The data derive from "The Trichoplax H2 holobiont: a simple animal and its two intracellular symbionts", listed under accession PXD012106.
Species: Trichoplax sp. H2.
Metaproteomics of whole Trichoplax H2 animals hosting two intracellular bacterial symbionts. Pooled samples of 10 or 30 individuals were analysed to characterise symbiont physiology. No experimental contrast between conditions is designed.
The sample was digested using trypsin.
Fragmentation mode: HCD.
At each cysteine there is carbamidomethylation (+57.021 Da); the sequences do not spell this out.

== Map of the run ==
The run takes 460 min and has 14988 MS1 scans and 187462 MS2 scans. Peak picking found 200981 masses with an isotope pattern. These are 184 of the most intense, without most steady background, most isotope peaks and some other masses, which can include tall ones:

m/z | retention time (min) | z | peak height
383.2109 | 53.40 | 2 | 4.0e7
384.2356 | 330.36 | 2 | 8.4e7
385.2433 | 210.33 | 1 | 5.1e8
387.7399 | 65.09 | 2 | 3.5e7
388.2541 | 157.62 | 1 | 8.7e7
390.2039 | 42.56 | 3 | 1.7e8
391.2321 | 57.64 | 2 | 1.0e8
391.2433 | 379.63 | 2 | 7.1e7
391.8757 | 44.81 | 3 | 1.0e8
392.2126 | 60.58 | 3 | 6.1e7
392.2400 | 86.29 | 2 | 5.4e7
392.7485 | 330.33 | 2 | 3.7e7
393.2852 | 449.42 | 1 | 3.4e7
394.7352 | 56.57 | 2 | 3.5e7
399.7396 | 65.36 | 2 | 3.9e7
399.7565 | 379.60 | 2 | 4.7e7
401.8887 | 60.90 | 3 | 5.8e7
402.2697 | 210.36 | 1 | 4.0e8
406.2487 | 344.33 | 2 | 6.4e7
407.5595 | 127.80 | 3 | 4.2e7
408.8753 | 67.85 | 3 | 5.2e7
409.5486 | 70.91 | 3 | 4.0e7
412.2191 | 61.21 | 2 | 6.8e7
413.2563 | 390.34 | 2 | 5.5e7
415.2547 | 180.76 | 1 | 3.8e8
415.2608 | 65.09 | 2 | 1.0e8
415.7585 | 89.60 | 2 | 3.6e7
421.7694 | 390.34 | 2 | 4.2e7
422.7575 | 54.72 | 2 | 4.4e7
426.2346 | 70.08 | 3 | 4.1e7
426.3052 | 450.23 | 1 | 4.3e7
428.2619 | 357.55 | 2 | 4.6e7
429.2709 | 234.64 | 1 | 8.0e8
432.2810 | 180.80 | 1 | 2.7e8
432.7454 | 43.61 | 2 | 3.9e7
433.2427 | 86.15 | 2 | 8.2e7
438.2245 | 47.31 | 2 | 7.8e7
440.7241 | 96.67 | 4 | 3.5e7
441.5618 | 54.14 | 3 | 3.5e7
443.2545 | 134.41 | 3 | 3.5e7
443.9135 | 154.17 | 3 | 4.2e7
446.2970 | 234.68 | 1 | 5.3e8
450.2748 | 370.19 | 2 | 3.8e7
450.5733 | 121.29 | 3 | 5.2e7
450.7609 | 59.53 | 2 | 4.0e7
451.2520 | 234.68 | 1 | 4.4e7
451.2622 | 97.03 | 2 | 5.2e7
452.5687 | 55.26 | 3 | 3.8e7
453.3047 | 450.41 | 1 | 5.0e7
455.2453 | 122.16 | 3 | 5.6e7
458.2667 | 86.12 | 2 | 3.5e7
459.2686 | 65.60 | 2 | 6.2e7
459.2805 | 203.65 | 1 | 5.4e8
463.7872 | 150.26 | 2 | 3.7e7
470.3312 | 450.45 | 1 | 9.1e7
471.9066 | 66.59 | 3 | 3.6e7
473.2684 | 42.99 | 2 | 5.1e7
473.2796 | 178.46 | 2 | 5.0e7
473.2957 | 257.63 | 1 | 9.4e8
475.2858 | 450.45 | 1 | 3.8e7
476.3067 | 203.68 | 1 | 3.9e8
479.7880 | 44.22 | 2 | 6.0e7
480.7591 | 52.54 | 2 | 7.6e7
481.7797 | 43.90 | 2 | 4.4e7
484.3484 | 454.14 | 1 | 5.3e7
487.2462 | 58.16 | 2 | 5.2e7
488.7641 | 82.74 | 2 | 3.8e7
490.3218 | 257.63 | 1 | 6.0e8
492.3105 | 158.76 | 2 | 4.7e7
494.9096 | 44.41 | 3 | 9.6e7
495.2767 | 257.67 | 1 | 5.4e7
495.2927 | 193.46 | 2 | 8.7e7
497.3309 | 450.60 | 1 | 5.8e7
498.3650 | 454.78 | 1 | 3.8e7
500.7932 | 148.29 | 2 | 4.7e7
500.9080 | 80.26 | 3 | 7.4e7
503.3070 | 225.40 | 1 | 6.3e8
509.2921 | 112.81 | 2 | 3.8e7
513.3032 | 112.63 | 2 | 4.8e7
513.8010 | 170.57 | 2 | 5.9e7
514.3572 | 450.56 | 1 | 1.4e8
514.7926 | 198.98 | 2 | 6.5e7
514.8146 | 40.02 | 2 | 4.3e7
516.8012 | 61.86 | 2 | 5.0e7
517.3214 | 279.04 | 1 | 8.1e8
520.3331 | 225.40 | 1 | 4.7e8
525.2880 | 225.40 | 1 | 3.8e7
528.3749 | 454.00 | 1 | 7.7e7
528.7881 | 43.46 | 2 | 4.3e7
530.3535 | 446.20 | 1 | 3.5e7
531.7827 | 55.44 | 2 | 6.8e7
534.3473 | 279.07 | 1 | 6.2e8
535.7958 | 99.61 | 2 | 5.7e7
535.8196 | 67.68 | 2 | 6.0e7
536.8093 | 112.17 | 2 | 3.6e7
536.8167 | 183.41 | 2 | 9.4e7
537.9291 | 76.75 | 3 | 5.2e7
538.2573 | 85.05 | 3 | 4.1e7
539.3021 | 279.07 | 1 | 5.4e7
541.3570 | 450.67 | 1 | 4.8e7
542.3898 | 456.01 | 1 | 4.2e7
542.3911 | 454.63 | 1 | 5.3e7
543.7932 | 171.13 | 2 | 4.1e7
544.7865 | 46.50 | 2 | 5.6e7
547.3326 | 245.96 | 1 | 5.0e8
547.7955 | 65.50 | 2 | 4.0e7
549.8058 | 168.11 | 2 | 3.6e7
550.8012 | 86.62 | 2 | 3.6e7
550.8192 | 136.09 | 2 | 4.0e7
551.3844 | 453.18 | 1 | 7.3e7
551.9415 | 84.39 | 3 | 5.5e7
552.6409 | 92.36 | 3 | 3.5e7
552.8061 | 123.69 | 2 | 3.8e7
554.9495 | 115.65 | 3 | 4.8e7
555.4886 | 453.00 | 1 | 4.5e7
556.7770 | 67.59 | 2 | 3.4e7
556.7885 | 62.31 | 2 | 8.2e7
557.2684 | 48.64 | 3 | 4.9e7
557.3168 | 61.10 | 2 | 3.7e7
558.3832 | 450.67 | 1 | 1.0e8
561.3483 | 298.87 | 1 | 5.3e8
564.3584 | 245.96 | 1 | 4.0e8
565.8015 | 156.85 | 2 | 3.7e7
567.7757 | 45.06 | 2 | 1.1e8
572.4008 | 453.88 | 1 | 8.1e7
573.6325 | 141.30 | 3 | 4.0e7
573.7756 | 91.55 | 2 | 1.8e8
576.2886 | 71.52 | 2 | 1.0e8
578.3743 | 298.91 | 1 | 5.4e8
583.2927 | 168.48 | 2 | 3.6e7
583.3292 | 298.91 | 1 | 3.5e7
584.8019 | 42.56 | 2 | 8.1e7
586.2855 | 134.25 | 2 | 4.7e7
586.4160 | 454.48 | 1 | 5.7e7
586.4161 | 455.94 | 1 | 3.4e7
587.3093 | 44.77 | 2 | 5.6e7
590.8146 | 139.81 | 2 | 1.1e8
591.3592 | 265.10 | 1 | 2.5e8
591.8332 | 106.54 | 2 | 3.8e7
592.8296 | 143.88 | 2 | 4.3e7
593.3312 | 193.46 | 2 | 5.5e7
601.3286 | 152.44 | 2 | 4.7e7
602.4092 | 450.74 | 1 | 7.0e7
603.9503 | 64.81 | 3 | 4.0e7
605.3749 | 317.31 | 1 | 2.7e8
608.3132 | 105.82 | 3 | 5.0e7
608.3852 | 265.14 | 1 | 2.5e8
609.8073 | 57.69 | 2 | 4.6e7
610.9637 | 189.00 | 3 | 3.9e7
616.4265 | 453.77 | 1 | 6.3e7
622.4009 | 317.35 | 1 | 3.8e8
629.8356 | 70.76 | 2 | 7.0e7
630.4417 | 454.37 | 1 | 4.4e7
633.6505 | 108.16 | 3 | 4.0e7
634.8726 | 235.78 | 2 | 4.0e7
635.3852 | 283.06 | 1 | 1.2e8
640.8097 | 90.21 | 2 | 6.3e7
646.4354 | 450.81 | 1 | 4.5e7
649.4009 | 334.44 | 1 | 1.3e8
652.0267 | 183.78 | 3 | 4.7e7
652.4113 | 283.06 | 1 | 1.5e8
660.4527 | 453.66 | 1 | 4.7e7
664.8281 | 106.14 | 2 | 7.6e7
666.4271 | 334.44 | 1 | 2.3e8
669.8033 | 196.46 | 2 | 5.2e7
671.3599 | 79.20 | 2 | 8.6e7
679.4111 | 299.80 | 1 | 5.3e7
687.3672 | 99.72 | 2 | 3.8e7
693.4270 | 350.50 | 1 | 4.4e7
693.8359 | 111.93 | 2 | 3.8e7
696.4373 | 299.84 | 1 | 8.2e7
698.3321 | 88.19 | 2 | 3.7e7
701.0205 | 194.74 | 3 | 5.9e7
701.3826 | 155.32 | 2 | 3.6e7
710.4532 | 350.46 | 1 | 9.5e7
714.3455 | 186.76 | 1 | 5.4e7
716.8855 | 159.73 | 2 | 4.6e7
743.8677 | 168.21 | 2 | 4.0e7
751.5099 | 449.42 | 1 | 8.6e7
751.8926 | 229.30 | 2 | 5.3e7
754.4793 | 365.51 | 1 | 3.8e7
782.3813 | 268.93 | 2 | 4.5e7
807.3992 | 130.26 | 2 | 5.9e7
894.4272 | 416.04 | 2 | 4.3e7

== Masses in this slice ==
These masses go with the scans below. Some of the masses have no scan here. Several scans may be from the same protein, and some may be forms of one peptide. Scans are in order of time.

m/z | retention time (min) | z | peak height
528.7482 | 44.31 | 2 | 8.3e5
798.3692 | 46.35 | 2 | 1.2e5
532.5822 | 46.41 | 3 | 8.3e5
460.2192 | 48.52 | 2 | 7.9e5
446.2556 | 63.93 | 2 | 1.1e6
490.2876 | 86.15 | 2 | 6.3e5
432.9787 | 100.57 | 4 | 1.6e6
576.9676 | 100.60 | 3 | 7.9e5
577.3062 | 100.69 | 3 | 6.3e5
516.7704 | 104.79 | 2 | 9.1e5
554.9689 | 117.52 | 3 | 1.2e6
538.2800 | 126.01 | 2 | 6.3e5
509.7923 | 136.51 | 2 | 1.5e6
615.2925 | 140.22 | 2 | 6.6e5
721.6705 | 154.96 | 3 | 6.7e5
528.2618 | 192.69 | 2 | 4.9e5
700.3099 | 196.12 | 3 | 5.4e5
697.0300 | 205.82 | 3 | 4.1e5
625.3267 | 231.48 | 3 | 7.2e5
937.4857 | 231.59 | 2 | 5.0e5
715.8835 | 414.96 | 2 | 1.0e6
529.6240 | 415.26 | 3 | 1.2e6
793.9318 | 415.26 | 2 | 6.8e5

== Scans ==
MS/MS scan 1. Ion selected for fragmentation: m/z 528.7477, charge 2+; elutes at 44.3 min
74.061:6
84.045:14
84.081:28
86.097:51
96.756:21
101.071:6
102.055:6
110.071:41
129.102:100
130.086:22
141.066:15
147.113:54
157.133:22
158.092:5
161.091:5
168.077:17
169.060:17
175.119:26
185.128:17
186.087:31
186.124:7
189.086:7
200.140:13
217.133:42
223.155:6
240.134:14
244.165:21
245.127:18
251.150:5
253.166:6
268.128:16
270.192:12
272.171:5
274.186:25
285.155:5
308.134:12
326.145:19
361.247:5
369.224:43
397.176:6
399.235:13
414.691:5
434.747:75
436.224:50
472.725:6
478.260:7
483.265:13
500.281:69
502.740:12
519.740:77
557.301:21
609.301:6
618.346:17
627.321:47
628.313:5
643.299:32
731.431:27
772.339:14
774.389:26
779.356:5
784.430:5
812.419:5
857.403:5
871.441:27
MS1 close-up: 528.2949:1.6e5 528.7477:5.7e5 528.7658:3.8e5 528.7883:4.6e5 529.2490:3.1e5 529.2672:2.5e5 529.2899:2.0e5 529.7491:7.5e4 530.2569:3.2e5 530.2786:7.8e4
Explained peaks:
ion	m/z
y1	175.119
y2	272.171
y3	369.224
y4	483.265
y5	643.299
y6	772.339
b2	186.087
b3	285.155
b2-18	168.077
b2-17	169.060
b3-17	268.128
b4-17	397.176
a1	101.071
a2	158.092
parent-18^2+	519.740
E-18 immonium	84.045
E immonium	102.055
Leading candidate: QGVECNPPR [0.99]
Protein: Lysine--tRNA ligase (TRIADDRAFT_50208, B3RVL3, Trichoplax adhaerens)
Apparently also in the isolation window: TSHIEQTIK, charge 2, m/z 528.79; its peaks: y1 147.113, b2 189.086, b3 326.145, y3 361.247, y5 618.346, y6 731.431

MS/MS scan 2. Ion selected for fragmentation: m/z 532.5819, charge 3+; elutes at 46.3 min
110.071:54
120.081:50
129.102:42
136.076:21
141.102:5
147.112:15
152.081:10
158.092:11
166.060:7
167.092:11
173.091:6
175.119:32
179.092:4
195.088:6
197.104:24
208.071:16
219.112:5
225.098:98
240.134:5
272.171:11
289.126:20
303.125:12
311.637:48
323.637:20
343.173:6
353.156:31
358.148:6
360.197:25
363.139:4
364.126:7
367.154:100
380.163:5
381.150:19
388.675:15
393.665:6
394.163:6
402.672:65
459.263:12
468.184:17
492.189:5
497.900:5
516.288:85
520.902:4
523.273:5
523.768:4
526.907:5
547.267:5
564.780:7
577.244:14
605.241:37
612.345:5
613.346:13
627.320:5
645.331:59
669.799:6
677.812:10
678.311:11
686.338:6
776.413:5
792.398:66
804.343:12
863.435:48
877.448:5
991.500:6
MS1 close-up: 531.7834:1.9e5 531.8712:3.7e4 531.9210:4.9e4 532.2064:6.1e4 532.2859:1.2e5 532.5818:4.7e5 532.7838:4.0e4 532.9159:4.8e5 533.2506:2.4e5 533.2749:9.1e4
Explained peaks:
ion	m/z
y1	175.119
y3	360.197
y4	459.263
y5	516.288
y6	645.331
y7	792.398
y8	863.435
y9	991.500
y10^2+	564.780
b2	225.098
b3	353.156
b4	468.184
b5	605.241
b5^2+	303.125
b6^2+	367.154
b7	804.343
b7^2+	402.672
y1-17	158.092
y3-17	343.173
y6-18	627.320
y12-17^2+	677.812
b6-18^2+	358.148
b7-18^2+	393.665
b7-17^2+	394.163
a2	197.104
a5	577.244
parent-17^3+	526.907
AF internal	219.112
HQD internal	381.150
H immonium	110.071
F immonium	120.081
y12-17^2+ isotope	678.311
Leading candidate: SHQDHQAFEGVNAR [0.99]
Protein: Eukaryotic translation initiation factor 4E type 3 (TRIADDRAFT_23632, B3RUJ7, Trichoplax adhaerens)

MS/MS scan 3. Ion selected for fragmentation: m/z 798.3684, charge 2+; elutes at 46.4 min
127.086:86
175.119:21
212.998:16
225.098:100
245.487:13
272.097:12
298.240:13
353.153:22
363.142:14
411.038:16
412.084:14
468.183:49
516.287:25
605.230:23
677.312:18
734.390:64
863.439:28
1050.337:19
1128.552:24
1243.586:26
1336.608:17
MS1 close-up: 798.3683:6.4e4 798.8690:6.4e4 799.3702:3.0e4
The same neutral mass as scan 2, at another charge and at about the same time. Recurring here: that scan's b2, b3, b4, y1, y5 and y8.
Explained peaks:
ion	m/z
y1	175.119
y5	516.287
y8	863.439
y10	1128.552
y11	1243.586
b2	225.098
b3	353.153
b4	468.183
y12-18^2+	677.312
Leading candidate: SHQDHQAFEGVNAR [0.90]
Protein: Eukaryotic translation initiation factor 4E type 3 (TRIADDRAFT_23632, B3RUJ7, Trichoplax adhaerens)

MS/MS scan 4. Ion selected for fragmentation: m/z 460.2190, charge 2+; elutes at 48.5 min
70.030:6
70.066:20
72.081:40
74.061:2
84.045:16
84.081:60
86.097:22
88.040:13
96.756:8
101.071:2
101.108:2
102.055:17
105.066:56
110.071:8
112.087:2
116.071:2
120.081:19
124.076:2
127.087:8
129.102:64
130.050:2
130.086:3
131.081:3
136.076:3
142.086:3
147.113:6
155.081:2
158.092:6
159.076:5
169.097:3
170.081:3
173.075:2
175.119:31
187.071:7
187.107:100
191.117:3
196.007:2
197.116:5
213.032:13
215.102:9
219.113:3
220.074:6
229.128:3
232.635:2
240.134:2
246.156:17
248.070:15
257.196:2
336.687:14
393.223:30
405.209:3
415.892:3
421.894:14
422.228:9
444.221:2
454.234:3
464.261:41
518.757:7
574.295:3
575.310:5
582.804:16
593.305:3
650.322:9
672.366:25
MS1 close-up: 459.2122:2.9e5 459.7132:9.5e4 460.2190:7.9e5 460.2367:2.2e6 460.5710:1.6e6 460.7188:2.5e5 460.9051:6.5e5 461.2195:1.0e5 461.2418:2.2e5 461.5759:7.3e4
Explained peaks:
ion	m/z
y1	175.119
y3	405.209
y5	575.310
y6	672.366
y6^2+	336.687
b2	248.070
y1-17	158.092
a2	220.074
P immonium	70.066
T immonium	74.061
E-18 immonium	84.045
L/I immonium	86.097
E immonium	102.055
R-17 immonium	112.087
Leading candidate: SCPGLTER [0.90]
Protein: Lysine--tRNA ligase (TRIADDRAFT_50208, B3RVL3, Trichoplax adhaerens)
Apparently also in the isolation window: DVKKEEGEAFAR, charge 3, m/z 460.24; its peaks: b2 215.102, y2 246.156, y3 393.223, y4 464.261, y5 593.305, y6 650.322

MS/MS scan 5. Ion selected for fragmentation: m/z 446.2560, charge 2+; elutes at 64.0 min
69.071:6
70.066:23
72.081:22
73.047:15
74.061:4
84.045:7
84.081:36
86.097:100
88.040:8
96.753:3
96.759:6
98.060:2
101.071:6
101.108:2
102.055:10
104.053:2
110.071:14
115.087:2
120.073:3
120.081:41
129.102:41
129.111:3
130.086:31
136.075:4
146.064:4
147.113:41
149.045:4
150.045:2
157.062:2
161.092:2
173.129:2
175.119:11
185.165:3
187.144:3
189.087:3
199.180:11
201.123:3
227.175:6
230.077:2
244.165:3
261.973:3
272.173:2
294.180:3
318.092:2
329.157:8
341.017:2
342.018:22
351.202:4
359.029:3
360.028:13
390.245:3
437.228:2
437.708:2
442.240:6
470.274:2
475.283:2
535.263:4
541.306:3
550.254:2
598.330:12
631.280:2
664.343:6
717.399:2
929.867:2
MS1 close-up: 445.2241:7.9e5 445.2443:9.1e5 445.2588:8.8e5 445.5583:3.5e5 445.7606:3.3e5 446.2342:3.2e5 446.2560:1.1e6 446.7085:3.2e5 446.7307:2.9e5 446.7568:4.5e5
Explained peaks:
ion	m/z
y1	147.113
y2	294.180
y3	351.202
b3	329.157
b4	442.240
b5	541.306
b6	598.330
y1-18	129.102
y1-17	130.086
y7-18	717.399
a1	129.111
V immonium	72.081
K-17 immonium	84.081
L/I immonium	86.097
D immonium	88.040
K immonium	101.108
F immonium	120.081
Leading candidate: RGDIVGFK [0.95]
Protein: Lysine--tRNA ligase (TRIADDRAFT_50208, B3RVL3, Trichoplax adhaerens)

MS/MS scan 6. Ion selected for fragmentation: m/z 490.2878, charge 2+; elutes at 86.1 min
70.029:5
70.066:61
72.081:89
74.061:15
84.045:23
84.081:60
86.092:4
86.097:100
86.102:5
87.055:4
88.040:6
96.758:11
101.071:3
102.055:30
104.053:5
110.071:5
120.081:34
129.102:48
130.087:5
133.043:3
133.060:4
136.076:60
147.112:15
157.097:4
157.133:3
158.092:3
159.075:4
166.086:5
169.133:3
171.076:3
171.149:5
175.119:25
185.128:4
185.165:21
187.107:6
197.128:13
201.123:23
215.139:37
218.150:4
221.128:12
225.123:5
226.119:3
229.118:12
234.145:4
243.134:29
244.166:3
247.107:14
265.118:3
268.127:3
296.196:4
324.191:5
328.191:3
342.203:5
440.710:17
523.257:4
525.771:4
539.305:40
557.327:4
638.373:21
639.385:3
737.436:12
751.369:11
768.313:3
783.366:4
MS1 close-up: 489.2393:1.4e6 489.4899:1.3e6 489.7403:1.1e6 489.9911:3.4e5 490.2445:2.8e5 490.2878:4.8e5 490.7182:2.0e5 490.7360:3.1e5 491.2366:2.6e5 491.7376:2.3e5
Explained peaks:
ion	m/z
y1	175.119
y5	539.305
y6	638.373
y7	737.436
b2	243.134
b3	342.203
y1-17	158.092
b2-18	225.123
b3-18	324.191
a1	102.055
a2	215.139
VG-28 internal	129.102
VG internal	157.097
V immonium	72.081
E-18 immonium	84.045
L/I immonium	86.097
H immonium	110.071
Leading candidate: ELVVGGLHR [0.95]
Protein: Lysine--tRNA ligase (TRIADDRAFT_50208, B3RVL3, Trichoplax adhaerens)

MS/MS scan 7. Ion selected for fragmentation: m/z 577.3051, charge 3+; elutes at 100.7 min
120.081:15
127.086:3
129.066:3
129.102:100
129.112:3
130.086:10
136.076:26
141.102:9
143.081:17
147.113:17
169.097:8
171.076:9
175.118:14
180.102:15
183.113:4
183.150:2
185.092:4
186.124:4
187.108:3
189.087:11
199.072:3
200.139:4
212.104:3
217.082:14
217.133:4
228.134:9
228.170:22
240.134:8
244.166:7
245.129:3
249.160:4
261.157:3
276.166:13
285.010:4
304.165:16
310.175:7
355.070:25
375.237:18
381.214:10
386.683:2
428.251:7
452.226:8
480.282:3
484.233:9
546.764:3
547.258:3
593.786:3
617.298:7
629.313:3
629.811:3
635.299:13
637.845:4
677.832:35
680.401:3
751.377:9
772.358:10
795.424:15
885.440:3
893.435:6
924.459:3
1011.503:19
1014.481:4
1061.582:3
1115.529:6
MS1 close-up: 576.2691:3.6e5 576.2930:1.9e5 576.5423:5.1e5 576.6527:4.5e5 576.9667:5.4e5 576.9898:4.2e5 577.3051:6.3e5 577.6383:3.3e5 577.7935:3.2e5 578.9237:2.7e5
Explained peaks:
ion	m/z
y1	175.118
y2	276.166
y5	635.299
y6	772.358
y6^2+	386.683
y7	885.440
y8	1014.481
y9	1115.529
y10^2+	593.786
y12^2+	677.832
y12^3+	452.226
b2	228.170
b3	375.237
b4-17^2+	228.134
PAA internal	240.134
F immonium	120.081
R immonium	129.112
Leading candidate: VKFPAATELHTEETR as its M+1 isotope [0.99]
Protein: Lysine--tRNA ligase (TRIADDRAFT_50208, B3RVL3, Trichoplax adhaerens)

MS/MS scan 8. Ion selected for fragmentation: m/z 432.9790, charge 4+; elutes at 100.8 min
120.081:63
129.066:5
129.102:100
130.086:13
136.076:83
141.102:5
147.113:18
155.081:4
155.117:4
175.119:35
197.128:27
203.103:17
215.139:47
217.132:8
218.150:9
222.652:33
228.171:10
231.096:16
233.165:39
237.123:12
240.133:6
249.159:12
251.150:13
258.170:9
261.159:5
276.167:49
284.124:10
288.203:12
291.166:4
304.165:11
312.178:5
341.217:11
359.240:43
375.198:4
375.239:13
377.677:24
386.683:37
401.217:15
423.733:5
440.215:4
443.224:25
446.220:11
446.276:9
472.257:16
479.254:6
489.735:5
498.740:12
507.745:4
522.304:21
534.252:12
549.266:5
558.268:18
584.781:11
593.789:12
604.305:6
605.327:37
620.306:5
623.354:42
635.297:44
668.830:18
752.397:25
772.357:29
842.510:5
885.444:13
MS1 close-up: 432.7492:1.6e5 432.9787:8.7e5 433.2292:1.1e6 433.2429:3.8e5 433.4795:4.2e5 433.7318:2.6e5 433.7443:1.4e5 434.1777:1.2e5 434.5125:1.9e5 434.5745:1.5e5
Explained peaks:
ion	m/z
y1	175.119
y2	276.167
y4	534.252
y5	635.297
y6	772.357
y6^2+	386.683
y7	885.444
y7^2+	443.224
y8^2+	507.745
y9^2+	558.268
y10^2+	593.789
b2	228.171
b3	375.239
y6-18^2+	377.677
y8-18^2+	498.740
y9-18^2+	549.266
y10-18^2+	584.781
y11-18^2+	620.306
y12-18^2+	668.830
PAA internal	240.133
F immonium	120.081
Leading candidate: VKFPAATELHTEETR [0.99]
Protein: Lysine--tRNA ligase (TRIADDRAFT_50208, B3RVL3, Trichoplax adhaerens)

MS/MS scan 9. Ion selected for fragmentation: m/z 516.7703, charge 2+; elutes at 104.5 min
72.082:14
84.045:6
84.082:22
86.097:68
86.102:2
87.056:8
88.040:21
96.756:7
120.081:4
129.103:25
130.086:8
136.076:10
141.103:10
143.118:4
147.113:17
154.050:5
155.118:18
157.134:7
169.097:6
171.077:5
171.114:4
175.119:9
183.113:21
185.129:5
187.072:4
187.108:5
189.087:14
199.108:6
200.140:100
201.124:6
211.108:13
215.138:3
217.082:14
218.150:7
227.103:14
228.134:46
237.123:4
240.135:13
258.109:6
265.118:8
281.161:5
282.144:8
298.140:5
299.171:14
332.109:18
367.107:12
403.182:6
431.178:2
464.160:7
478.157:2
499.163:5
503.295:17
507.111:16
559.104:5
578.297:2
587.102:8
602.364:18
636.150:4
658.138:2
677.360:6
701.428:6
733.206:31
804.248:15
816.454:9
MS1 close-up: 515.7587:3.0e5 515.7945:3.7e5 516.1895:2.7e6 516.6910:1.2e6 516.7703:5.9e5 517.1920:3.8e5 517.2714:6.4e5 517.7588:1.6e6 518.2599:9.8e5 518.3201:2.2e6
Explained peaks:
ion	m/z
y1	175.119
y5	503.295
y6	602.364
y7	701.428
y8	816.454
b2	217.082
b3	332.109
b4	431.178
a2	189.087
a4	403.182
V immonium	72.082
E-18 immonium	84.045
L/I immonium	86.097
D immonium	88.040
Leading candidate: SEDVVSIAGR [0.99]
Protein: Lysine--tRNA ligase (TRIADDRAFT_50208, B3RVL3, Trichoplax adhaerens)

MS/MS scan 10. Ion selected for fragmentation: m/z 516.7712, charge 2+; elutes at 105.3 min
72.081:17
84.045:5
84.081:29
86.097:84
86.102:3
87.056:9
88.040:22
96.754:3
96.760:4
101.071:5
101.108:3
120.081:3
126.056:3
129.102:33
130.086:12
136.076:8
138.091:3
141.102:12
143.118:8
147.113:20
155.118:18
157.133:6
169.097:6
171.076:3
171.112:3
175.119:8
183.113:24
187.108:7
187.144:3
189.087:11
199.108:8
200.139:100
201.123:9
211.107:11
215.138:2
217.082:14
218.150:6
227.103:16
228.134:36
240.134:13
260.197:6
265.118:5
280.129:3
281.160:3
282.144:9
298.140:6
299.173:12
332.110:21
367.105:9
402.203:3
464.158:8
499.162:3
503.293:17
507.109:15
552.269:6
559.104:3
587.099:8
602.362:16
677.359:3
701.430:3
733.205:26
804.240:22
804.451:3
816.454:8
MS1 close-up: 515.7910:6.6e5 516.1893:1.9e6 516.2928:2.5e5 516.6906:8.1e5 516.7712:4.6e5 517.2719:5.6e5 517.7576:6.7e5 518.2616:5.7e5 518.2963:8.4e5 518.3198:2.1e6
The same precursor as scan 9. Recurring here: that scan's b2, b3, y1, y5, y6, y7 and y8.
Explained peaks:
ion	m/z
y1	175.119
y5	503.293
y6	602.362
y7	701.430
y8	816.454
b2	217.082
b3	332.110
a2	189.087
V immonium	72.081
E-18 immonium	84.045
L/I immonium	86.097
D immonium	88.040
Leading candidate: SEDVVSIAGR [0.99]
Protein: Lysine--tRNA ligase (TRIADDRAFT_50208, B3RVL3, Trichoplax adhaerens)

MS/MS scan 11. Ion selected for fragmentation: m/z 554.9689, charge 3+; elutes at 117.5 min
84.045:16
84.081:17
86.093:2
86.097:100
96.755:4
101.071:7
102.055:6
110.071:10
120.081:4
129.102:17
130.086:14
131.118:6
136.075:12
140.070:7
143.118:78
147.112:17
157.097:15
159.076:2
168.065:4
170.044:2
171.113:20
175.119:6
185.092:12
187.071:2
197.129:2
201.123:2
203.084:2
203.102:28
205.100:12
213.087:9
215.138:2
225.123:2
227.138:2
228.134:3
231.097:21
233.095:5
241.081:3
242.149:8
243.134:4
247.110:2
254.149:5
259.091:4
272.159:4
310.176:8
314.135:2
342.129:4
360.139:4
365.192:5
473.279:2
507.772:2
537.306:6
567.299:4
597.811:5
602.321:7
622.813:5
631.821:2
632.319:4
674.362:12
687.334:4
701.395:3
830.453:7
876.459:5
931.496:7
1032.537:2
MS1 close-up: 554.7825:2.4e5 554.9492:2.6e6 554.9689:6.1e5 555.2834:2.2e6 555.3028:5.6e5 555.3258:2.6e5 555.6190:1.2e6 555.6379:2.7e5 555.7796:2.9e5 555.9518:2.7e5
Explained peaks:
ion	m/z
y1	175.119
y4	473.279
y5	602.321
y6	701.395
y10^2+	597.811
b2	242.149
b2-17	225.123
VQH internal	365.192
E-18 immonium	84.045
L/I immonium	86.097
Q immonium	101.071
E immonium	102.055
H immonium	110.071
Leading candidate: IQVQHDQLVEQVAR [0.90]
Protein: PX domain-containing protein (TRIADDRAFT_29364, B3S4Z3, Trichoplax adhaerens)
Apparently also in the isolation window: GLTEETTTGVHNLYK, charge 3, m/z 554.95; its peaks: y1 147.112, b2 171.113, b3 272.159, y2 310.176, y5 674.362, y8 931.496, y9 1032.537

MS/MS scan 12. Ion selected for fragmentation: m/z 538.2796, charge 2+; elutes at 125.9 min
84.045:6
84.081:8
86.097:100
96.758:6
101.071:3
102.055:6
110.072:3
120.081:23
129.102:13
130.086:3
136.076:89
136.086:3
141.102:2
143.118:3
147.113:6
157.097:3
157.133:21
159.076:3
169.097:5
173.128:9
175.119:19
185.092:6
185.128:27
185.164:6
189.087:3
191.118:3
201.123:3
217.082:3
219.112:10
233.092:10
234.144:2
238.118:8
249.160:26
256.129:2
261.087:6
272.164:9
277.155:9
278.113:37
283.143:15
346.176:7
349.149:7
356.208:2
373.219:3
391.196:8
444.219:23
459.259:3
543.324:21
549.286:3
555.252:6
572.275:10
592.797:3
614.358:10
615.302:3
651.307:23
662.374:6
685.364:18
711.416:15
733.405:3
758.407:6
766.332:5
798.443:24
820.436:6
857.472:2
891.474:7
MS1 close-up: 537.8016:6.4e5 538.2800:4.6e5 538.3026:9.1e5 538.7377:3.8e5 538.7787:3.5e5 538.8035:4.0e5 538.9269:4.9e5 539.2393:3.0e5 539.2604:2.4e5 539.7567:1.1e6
Explained peaks:
ion	m/z
y1	175.119
y4	444.219
y5	572.275
y6	685.364
y7	798.443
b2	278.113
b3	391.196
y5-17	555.252
b2-17	261.087
Q-17 immonium	84.045
L/I immonium	86.097
Q immonium	101.071
Y immonium	136.076
Leading candidate: YNLLQPGDR [0.99]
Protein: Lysine--tRNA ligase (TRIADDRAFT_50208, B3RVL3, Trichoplax adhaerens)
Apparently also in the isolation window: IAASALSDISK, charge 2, m/z 538.30; its peaks: y1 147.113, b2 185.128, y2 234.144, y5 549.286, y6 662.374, y7 733.405, y8 820.436, y9 891.474

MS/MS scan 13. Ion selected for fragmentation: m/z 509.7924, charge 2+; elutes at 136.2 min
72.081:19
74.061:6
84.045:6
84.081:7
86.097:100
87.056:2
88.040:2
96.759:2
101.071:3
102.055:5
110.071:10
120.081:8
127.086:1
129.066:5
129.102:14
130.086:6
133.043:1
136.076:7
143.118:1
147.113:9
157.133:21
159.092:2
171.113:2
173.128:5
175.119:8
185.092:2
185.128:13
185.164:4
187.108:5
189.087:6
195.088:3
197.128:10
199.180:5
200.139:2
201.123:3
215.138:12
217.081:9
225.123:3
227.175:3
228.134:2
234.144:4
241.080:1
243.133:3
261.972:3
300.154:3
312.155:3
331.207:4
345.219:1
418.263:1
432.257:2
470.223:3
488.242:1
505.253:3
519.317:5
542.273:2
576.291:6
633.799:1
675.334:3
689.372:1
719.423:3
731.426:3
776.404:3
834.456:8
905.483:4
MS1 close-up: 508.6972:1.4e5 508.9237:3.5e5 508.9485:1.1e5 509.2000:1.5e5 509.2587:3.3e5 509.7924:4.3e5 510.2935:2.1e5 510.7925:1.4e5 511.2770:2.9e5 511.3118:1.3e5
Explained peaks:
ion	m/z
y1	147.113
y2	234.144
y4	418.263
y5	519.317
y7	719.423
y8	834.456
y9	905.483
b2	185.128
b3	300.154
y1-18	129.102
y1-17	130.086
a2	157.133
SL-28 internal	173.128
LT-18 internal	197.128
SL internal	201.123
LT internal	215.138
T immonium	74.061
K-17 immonium	84.081
L/I immonium	86.097
D immonium	88.040
Leading candidate: LADSLTALSK [0.99]
Protein: PX domain-containing protein (TRIADDRAFT_29364, B3S4Z3, Trichoplax adhaerens)

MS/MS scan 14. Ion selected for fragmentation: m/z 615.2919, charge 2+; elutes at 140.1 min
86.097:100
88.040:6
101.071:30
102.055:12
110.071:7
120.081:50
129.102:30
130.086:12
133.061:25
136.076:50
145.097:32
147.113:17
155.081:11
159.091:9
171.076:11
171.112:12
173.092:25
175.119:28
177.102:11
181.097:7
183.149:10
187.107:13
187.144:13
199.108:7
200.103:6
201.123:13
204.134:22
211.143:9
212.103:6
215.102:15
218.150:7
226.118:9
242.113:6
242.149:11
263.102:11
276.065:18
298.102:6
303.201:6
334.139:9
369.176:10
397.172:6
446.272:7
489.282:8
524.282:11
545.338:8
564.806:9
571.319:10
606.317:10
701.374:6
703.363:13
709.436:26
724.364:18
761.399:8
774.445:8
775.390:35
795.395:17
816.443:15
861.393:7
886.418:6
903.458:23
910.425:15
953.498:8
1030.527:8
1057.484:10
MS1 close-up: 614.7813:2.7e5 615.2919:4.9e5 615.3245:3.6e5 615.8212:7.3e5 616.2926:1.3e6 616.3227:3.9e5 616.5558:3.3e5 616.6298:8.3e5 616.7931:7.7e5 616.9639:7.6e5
Explained peaks:
ion	m/z
y1	175.119
y4	524.282
y6	724.364
y7	795.395
y8	910.425
y9	1057.484
b2	173.092
b2-18	155.081
a2	145.097
AFD internal	334.139
D immonium	88.040
E immonium	102.055
F immonium	120.081
Y immonium	136.076
Leading candidate: TAFDAAEYSVR [0.99]
Protein: PX domain-containing protein (TRIADDRAFT_29364, B3S4Z3, Trichoplax adhaerens)
Apparently also in the isolation window: VDIQDDVATVR, charge 2, m/z 615.82; its peaks: b2 215.102, y4 446.272, y5 545.338, y7 775.390, y8 903.458

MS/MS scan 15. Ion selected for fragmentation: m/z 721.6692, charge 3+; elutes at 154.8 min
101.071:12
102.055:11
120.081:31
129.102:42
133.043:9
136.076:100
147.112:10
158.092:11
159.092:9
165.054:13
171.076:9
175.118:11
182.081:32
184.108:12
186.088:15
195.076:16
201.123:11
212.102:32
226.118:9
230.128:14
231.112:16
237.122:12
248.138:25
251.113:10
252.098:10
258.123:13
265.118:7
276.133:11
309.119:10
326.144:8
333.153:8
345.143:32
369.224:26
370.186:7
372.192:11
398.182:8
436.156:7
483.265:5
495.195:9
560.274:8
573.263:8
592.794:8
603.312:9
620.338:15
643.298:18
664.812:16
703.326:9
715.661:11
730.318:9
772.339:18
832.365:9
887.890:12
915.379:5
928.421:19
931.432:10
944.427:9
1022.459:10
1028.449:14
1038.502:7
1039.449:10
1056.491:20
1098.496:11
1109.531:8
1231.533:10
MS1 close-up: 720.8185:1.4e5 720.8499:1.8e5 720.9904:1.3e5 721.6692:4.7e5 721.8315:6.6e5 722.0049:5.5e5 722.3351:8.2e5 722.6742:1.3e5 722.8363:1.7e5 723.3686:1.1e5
Against scan 1, this peptide measures about 1106.50 Da heavier. The peaks in common include scan 1's y1, y3, y4, y5 and y6.
Explained peaks:
ion	m/z
y1	175.118
y3	369.224
y4	483.265
y5	643.298
y6	772.339
y8	928.421
y9	1056.491
y10^2+	592.794
y12^2+	730.318
y15^2+	887.890
y16^2+	944.427
b2	276.133
y1-17	158.092
y9-17	1039.449
b2-18	258.123
b3-17	372.192
b5-18	573.263
b14-17^2+	832.365
a1	101.071
a2	248.138
parent-18^3+	715.661
E immonium	102.055
F immonium	120.081
C(cam) immonium	133.043
Leading candidate: QFLSDLCDKQGVECNPPR [0.99]
Protein: Lysine--tRNA ligase (TRIADDRAFT_50208, B3RVL3, Trichoplax adhaerens)

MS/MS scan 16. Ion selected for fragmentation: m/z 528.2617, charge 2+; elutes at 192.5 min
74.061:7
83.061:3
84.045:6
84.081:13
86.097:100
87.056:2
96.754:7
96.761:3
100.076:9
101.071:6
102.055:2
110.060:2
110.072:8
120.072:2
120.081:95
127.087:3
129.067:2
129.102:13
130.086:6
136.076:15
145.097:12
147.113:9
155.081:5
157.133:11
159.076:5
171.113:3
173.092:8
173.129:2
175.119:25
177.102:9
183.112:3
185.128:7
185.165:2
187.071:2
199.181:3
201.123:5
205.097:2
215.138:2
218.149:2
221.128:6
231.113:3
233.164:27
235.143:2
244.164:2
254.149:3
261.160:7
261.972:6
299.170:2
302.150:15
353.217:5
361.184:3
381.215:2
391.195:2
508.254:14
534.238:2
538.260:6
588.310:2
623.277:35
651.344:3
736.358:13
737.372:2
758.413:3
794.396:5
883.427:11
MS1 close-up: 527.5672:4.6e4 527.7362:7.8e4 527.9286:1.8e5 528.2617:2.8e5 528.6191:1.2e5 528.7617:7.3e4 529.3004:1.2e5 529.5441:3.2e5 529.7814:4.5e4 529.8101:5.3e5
Explained peaks:
ion	m/z
y1	175.119
y3	361.184
y4	508.254
y5	623.277
y6	736.358
y7	883.427
b2	173.092
b2-18	155.081
b3-18	302.150
a2	145.097
AD-28 internal	159.076
AD internal	187.071
FI-28 internal	233.164
FI internal	261.160
T immonium	74.061
L/I immonium	86.097
F immonium	120.081
Leading candidate: ATFIDFADR [0.99]
Protein: PX domain-containing protein (TRIADDRAFT_29364, B3S4Z3, Trichoplax adhaerens)

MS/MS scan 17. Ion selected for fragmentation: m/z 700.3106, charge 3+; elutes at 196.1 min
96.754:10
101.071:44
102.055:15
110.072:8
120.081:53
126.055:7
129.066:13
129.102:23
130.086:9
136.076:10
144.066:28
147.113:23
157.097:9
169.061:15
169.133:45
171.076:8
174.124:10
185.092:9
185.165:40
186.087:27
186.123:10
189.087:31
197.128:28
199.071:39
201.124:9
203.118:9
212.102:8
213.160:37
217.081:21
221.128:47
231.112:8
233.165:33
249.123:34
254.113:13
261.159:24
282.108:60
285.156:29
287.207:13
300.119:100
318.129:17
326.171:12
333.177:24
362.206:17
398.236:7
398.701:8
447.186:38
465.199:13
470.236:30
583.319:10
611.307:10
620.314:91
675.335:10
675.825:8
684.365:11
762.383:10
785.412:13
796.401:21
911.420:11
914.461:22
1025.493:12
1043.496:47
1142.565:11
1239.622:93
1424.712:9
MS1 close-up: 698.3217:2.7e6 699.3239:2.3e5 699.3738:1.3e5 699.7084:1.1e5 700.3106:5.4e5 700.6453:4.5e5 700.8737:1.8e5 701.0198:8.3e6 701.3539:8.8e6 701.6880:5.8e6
Explained peaks:
ion	m/z
y1	147.113
y6	796.401
y6^2+	398.701
y7	911.420
y1-18	129.102
y1-17	130.086
b2-18	212.102
b3-17	300.119
a1	101.071
E immonium	102.055
F immonium	120.081
Y immonium	136.076
Leading candidate: QTSAEADEENLDPNQYFK [0.60]
Protein: Lysine--tRNA ligase (TRIADDRAFT_50208, B3RVL3, Trichoplax adhaerens), if the peptide is right
Apparently also in the isolation window: DTTFIVGQPVEETTLHGEK, charge 3, m/z 701.02; its peaks: b2 217.081, b3 318.129, y3 333.177, b4 465.199, y4 470.236, y5 583.319, y6 684.365, y7 785.412, y8 914.461, y9 1043.496, y10 1142.565, y11 1239.622

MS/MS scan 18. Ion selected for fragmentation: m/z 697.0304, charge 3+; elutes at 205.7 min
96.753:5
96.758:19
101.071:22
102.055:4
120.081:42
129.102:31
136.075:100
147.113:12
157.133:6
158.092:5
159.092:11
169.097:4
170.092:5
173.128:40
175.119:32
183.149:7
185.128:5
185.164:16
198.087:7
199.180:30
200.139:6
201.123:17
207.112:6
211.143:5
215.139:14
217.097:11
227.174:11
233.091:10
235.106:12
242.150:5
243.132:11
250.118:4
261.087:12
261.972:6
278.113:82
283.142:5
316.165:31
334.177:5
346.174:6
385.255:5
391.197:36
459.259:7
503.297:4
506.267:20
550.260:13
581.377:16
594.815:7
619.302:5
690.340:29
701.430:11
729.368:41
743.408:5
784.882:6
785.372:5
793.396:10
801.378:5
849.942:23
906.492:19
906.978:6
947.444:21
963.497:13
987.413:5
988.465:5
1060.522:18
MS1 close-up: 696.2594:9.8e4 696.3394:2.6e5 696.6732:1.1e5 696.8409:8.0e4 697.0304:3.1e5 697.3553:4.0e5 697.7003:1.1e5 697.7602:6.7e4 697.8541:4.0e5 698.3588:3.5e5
Compared with scan 12, the neutral mass is about 1013.52 Da heavier. Recurring here: scan 12's b2, b3 and y1.
Explained peaks:
ion	m/z
y1	175.119
y5	503.297
y7	701.430
y11^2+	594.815
y14^2+	729.368
y15^2+	793.396
y16^2+	849.942
y17^2+	906.492
y18^2+	963.497
b2	278.113
b3	391.197
y1-17	158.092
b2-17	261.087
b14-18^2+	784.882
b14-17^2+	785.372
a2	250.118
IA-28 internal	157.133
SI-28 internal	173.128
IA internal	185.128
LL-28 internal	199.180
SI internal	201.123
LL internal	227.174
LQ internal	242.150
QPG internal	283.142
Q immonium	101.071
E immonium	102.055
Y immonium	136.075
Leading candidate: YNLLQPGDRSEDVVSIAGR [0.99]
Protein: Lysine--tRNA ligase (TRIADDRAFT_50208, B3RVL3, Trichoplax adhaerens)
Apparently also in the isolation window: FSVIEQPSPFDK, charge 2, m/z 697.35; its peaks: y1 147.113, b2 235.106, b3 334.177, y6 690.340, y8 947.444, y9 1060.522

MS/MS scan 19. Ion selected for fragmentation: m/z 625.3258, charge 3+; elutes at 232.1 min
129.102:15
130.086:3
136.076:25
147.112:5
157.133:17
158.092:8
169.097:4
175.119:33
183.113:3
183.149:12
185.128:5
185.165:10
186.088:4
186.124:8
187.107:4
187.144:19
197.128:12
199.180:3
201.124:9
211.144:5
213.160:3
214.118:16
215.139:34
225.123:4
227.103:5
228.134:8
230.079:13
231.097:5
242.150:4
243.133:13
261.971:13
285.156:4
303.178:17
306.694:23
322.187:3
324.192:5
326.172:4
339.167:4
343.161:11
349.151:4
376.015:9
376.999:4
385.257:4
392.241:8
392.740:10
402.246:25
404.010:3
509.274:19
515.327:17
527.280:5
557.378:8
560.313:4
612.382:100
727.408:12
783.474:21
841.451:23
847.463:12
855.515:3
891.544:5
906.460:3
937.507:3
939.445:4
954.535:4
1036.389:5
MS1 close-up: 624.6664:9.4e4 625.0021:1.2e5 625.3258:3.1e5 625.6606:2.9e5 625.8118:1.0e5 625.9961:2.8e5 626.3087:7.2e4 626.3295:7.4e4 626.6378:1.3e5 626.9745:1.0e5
Explained peaks:
ion	m/z
y1	175.119
y2	303.178
y3	402.246
y4	515.327
y5	612.382
y5^2+	306.694
y6	727.408
y7	841.451
y8	954.535
b2	243.133
b5	527.280
y1-17	158.092
y8-17	937.507
b2-18	225.123
b3-18	324.192
b5-18	509.274
a2	215.139
PI-28 internal	183.149
IV-28 internal	185.165
NA internal	186.088
VN-28 internal	186.124
PI internal	211.144
IV internal	213.160
VN internal	214.118
LN internal	228.134
ND internal	230.079
TE internal	231.097
VNA internal	285.156
DPI internal	326.172
LND internal	343.161
NAY internal	349.151
Y immonium	136.076
Leading candidate: EIVNAYTELNDPIVQR [0.99]
Protein: Lysine--tRNA ligase (TRIADDRAFT_50208, B3RVL3, Trichoplax adhaerens)

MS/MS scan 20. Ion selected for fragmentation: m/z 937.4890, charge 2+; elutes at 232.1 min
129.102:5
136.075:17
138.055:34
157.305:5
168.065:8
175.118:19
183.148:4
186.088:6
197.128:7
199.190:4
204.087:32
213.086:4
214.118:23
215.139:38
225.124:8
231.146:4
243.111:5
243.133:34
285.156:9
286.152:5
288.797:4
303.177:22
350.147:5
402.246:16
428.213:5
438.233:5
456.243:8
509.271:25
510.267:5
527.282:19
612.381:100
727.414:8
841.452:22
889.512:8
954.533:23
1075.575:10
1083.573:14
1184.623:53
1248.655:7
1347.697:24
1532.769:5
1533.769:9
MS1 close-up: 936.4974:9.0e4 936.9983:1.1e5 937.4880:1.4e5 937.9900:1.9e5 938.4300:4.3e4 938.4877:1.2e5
The same neutral mass as scan 19, in a different charge state and at about the same time. Recurring here: that scan's b5, y1, y2, y3, y5, y6, y7 and y8.
Explained peaks:
ion	m/z
y1	175.118
y2	303.177
y3	402.246
y5	612.381
y6	727.414
y7	841.452
y8	954.533
y9	1083.573
y10	1184.623
y11	1347.697
y13	1532.769
b2	243.133
b4	456.243
b5	527.282
y2-17	286.152
b2-18	225.124
b4-18	438.233
b5-18	509.271
a2	215.139
NA internal	186.088
DP internal	213.086
VN internal	214.118
VNA internal	285.156
Y immonium	136.075
y13 isotope	1533.769
Leading candidate: EIVNAYTELNDPIVQR [0.99]
Protein: Lysine--tRNA ligase (TRIADDRAFT_50208, B3RVL3, Trichoplax adhaerens)

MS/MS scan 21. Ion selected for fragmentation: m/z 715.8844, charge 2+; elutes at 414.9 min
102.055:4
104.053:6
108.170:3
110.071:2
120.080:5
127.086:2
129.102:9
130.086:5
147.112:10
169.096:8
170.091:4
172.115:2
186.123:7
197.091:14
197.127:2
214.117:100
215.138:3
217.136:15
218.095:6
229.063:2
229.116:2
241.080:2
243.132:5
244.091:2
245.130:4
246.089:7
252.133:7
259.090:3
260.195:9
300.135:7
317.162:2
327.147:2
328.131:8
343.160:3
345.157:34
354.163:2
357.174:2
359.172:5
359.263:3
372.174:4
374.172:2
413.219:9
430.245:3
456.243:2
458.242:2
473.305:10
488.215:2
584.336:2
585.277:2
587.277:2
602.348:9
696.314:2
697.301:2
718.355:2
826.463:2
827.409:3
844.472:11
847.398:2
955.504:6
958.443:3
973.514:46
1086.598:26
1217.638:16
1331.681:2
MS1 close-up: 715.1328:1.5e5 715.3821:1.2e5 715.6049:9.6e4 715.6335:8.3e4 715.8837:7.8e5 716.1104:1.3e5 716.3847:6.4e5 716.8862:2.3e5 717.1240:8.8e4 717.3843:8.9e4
Explained peaks:
ion	m/z
y1	147.112
y2	260.195
y3	359.263
y4	473.305
y5	602.348
y7	844.472
y8	973.514
y9	1086.598
y10	1217.638
y11	1331.681
b2	214.117
b3	345.157
b4	458.242
b5	587.277
b8	958.443
y1-18	129.102
y1-17	130.086
y5-18	584.336
y7-18	826.463
y8-18	955.504
b2-17	197.091
b3-18	327.147
b3-17	328.131
a2	186.123
a3	317.162
a4	430.245
IE-28 internal	215.138
MI-28 internal	217.136
NM-28 internal	218.095
EE-18 internal	241.080
IE internal	243.132
EN internal	244.091
MI internal	245.130
NM internal	246.089
EE internal	259.090
ENV internal	343.160
IEE-18 internal	354.163
LEN internal	357.174
NMI internal	359.172
IEE internal	372.174
MIE internal	374.172
LENV internal	456.243
NMIE internal	488.215
E immonium	102.055
M immonium	104.053
Leading candidate: VNMIEELENVLK [0.99]
Protein: Lysine--tRNA ligase (TRIADDRAFT_50208, B3RVL3, Trichoplax adhaerens)

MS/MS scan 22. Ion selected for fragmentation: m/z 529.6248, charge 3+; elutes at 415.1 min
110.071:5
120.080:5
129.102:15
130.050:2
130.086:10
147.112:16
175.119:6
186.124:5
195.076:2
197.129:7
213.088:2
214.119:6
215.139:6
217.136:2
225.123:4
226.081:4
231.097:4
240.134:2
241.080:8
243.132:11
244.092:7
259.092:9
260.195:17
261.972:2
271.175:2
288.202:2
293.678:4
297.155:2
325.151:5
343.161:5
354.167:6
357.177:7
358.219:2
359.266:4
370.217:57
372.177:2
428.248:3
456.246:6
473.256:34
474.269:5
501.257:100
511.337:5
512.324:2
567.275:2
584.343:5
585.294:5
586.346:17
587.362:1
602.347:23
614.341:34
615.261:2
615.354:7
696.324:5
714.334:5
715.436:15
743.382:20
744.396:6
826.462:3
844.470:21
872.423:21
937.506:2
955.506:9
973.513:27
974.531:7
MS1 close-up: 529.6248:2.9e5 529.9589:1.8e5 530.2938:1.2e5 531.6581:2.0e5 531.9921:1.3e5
Compared with scan 21, the neutral mass is about 156.10 Da heavier. Shared peaks include that scan's y1, y2, y3, y5, y7 and y8. Moved by the same mass: scan 21's b2 to 370.217 (b3 here), b3 to 501.257 (b4 here), b4 to 614.341 (b5 here), b5 to 743.382 (b6 here).
Explained peaks:
ion	m/z
y1	147.112
y2	260.195
y3	359.266
y5	602.347
y6	715.436
y6^2+	358.219
y7	844.470
y8	973.513
b3	370.217
b4	501.257
b5	614.341
b6	743.382
b7	872.423
y1-18	129.102
y1-17	130.086
y7-18	826.462
y8-18	955.506
a5	586.346
VN-28 internal	186.124
VN internal	214.119
IE-28 internal	215.139
IE-18 internal	225.123
EN-18 internal	226.081
EE-28 internal	231.097
EE-18 internal	241.080
IE internal	243.132
EN internal	244.092
EE internal	259.092
ENV-18 internal	325.151
ENV internal	343.161
LEN internal	357.177
IEE internal	372.177
LENV internal	456.246
Leading candidate: RVNMIEELENVLK [0.99]
Protein: Lysine--tRNA ligase (TRIADDRAFT_50208, B3RVL3, Trichoplax adhaerens)

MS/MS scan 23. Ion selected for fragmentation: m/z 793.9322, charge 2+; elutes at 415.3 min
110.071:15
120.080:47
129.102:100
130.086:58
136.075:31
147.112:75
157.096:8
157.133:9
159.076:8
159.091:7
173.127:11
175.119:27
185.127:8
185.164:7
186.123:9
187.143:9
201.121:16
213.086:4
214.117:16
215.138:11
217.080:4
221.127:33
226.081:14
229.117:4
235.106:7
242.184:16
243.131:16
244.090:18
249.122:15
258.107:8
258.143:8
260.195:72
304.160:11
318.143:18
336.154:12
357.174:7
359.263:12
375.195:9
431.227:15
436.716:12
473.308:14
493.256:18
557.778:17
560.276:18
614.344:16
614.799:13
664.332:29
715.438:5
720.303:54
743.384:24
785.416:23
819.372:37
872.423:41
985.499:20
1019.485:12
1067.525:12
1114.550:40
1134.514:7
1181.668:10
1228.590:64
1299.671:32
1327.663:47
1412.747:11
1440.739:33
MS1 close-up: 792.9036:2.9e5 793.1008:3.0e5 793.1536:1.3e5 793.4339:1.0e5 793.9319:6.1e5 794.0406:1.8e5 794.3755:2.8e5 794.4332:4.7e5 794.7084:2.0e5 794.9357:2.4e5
Same neutral mass as scan 22, in a different charge state and at about the same time. Shared peaks include that scan's b5, b6, b7, y1, y2 and y3.
Explained peaks:
ion	m/z
y1	147.112
y2	260.195
y3	359.263
y4	473.308
b5	614.344
b6	743.384
b7	872.423
b7^2+	436.716
b8	985.499
b8^2+	493.256
b9	1114.550
b9^2+	557.778
b10	1228.590
b10^2+	614.799
b11	1327.663
b11^2+	664.332
b12	1440.739
y1-18	129.102
y1-17	130.086
y2-18	242.184
y12-18	1412.747
a11	1299.671
parent-17^2+	785.416
VN-28 internal	186.123
VN internal	214.117
IE-28 internal	215.138
EN-18 internal	226.081
IE internal	243.131
EN internal	244.090
LEN internal	357.174
Leading candidate: RVNMIEELENVLK [0.99]
Protein: Lysine--tRNA ligase (TRIADDRAFT_50208, B3RVL3, Trichoplax adhaerens)
Apparently also in the isolation window: TFSLISAYTDFDSLVCNAAER, charge 3, m/z 794.04; its peaks: y1 175.119, b2 249.122, y2 304.160, b3 336.154, y3 375.195, y5 560.276, y6 720.303, y7 819.372, y9 1019.485, y10 1134.514

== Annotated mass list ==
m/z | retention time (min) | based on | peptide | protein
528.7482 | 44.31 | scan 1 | QGVECNPPR | Lysine--tRNA ligase (B3RVL3)
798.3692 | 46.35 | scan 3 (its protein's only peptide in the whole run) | SHQDHQAFEGVNAR | Eukaryotic translation initiation factor 4E type 3 (B3RUJ7) (rests on one peptide)
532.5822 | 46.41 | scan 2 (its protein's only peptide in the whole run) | SHQDHQAFEGVNAR | Eukaryotic translation initiation factor 4E type 3 (B3RUJ7) (rests on one peptide)
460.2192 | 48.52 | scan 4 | SCPGLTER | Lysine--tRNA ligase (B3RVL3)
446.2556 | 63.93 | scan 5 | RGDIVGFK | Lysine--tRNA ligase (B3RVL3)
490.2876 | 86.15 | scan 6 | ELVVGGLHR | Lysine--tRNA ligase (B3RVL3)
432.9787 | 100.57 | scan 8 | VKFPAATELHTEETR | Lysine--tRNA ligase (B3RVL3)
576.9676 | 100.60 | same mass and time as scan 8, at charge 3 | VKFPAATELHTEETR | Lysine--tRNA ligase (B3RVL3)
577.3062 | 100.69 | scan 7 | VKFPAATELHTEETR as its M+1 isotope | Lysine--tRNA ligase (B3RVL3)
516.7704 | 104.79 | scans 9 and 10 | SEDVVSIAGR | Lysine--tRNA ligase (B3RVL3)
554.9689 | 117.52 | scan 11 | IQVQHDQLVEQVAR | PX domain-containing protein (B3S4Z3)
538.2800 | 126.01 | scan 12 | YNLLQPGDR | Lysine--tRNA ligase (B3RVL3)
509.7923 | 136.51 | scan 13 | LADSLTALSK | PX domain-containing protein (B3S4Z3)
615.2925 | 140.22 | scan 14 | TAFDAAEYSVR | PX domain-containing protein (B3S4Z3)
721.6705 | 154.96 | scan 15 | QFLSDLCDKQGVECNPPR | Lysine--tRNA ligase (B3RVL3)
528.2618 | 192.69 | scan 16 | ATFIDFADR | PX domain-containing protein (B3S4Z3)
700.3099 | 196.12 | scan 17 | QTSAEADEENLDPNQYFK (uncertain) | Lysine--tRNA ligase (B3RVL3), if the peptide is right
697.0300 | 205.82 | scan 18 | YNLLQPGDRSEDVVSIAGR | Lysine--tRNA ligase (B3RVL3)
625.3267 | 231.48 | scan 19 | EIVNAYTELNDPIVQR | Lysine--tRNA ligase (B3RVL3)
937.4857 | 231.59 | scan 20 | EIVNAYTELNDPIVQR | Lysine--tRNA ligase (B3RVL3)
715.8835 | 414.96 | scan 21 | VNMIEELENVLK | Lysine--tRNA ligase (B3RVL3)
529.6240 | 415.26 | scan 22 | RVNMIEELENVLK | Lysine--tRNA ligase (B3RVL3)
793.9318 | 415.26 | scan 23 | RVNMIEELENVLK | Lysine--tRNA ligase (B3RVL3)

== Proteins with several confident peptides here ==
- Scans 1, 4, 5, 6, 7, 8, 9, 10, 12, 15, 18, 19, 20, 21, 22 and 23: 12 peptides of Lysine--tRNA ligase (TRIADDRAFT_50208, B3RVL3, Trichoplax adhaerens). These scans cover residues 79-97, 142-149, 270-278, 357-402, 442-449 and 458-473 of its 547 residues. Scan 17 may belong here too.
- Scans 11, 13, 14 and 16: 4 peptides of PX domain-containing protein (TRIADDRAFT_29364, B3S4Z3, Trichoplax adhaerens). These scans cover residues 43-53, 221-230, 274-287 and 330-338 of its 350 residues.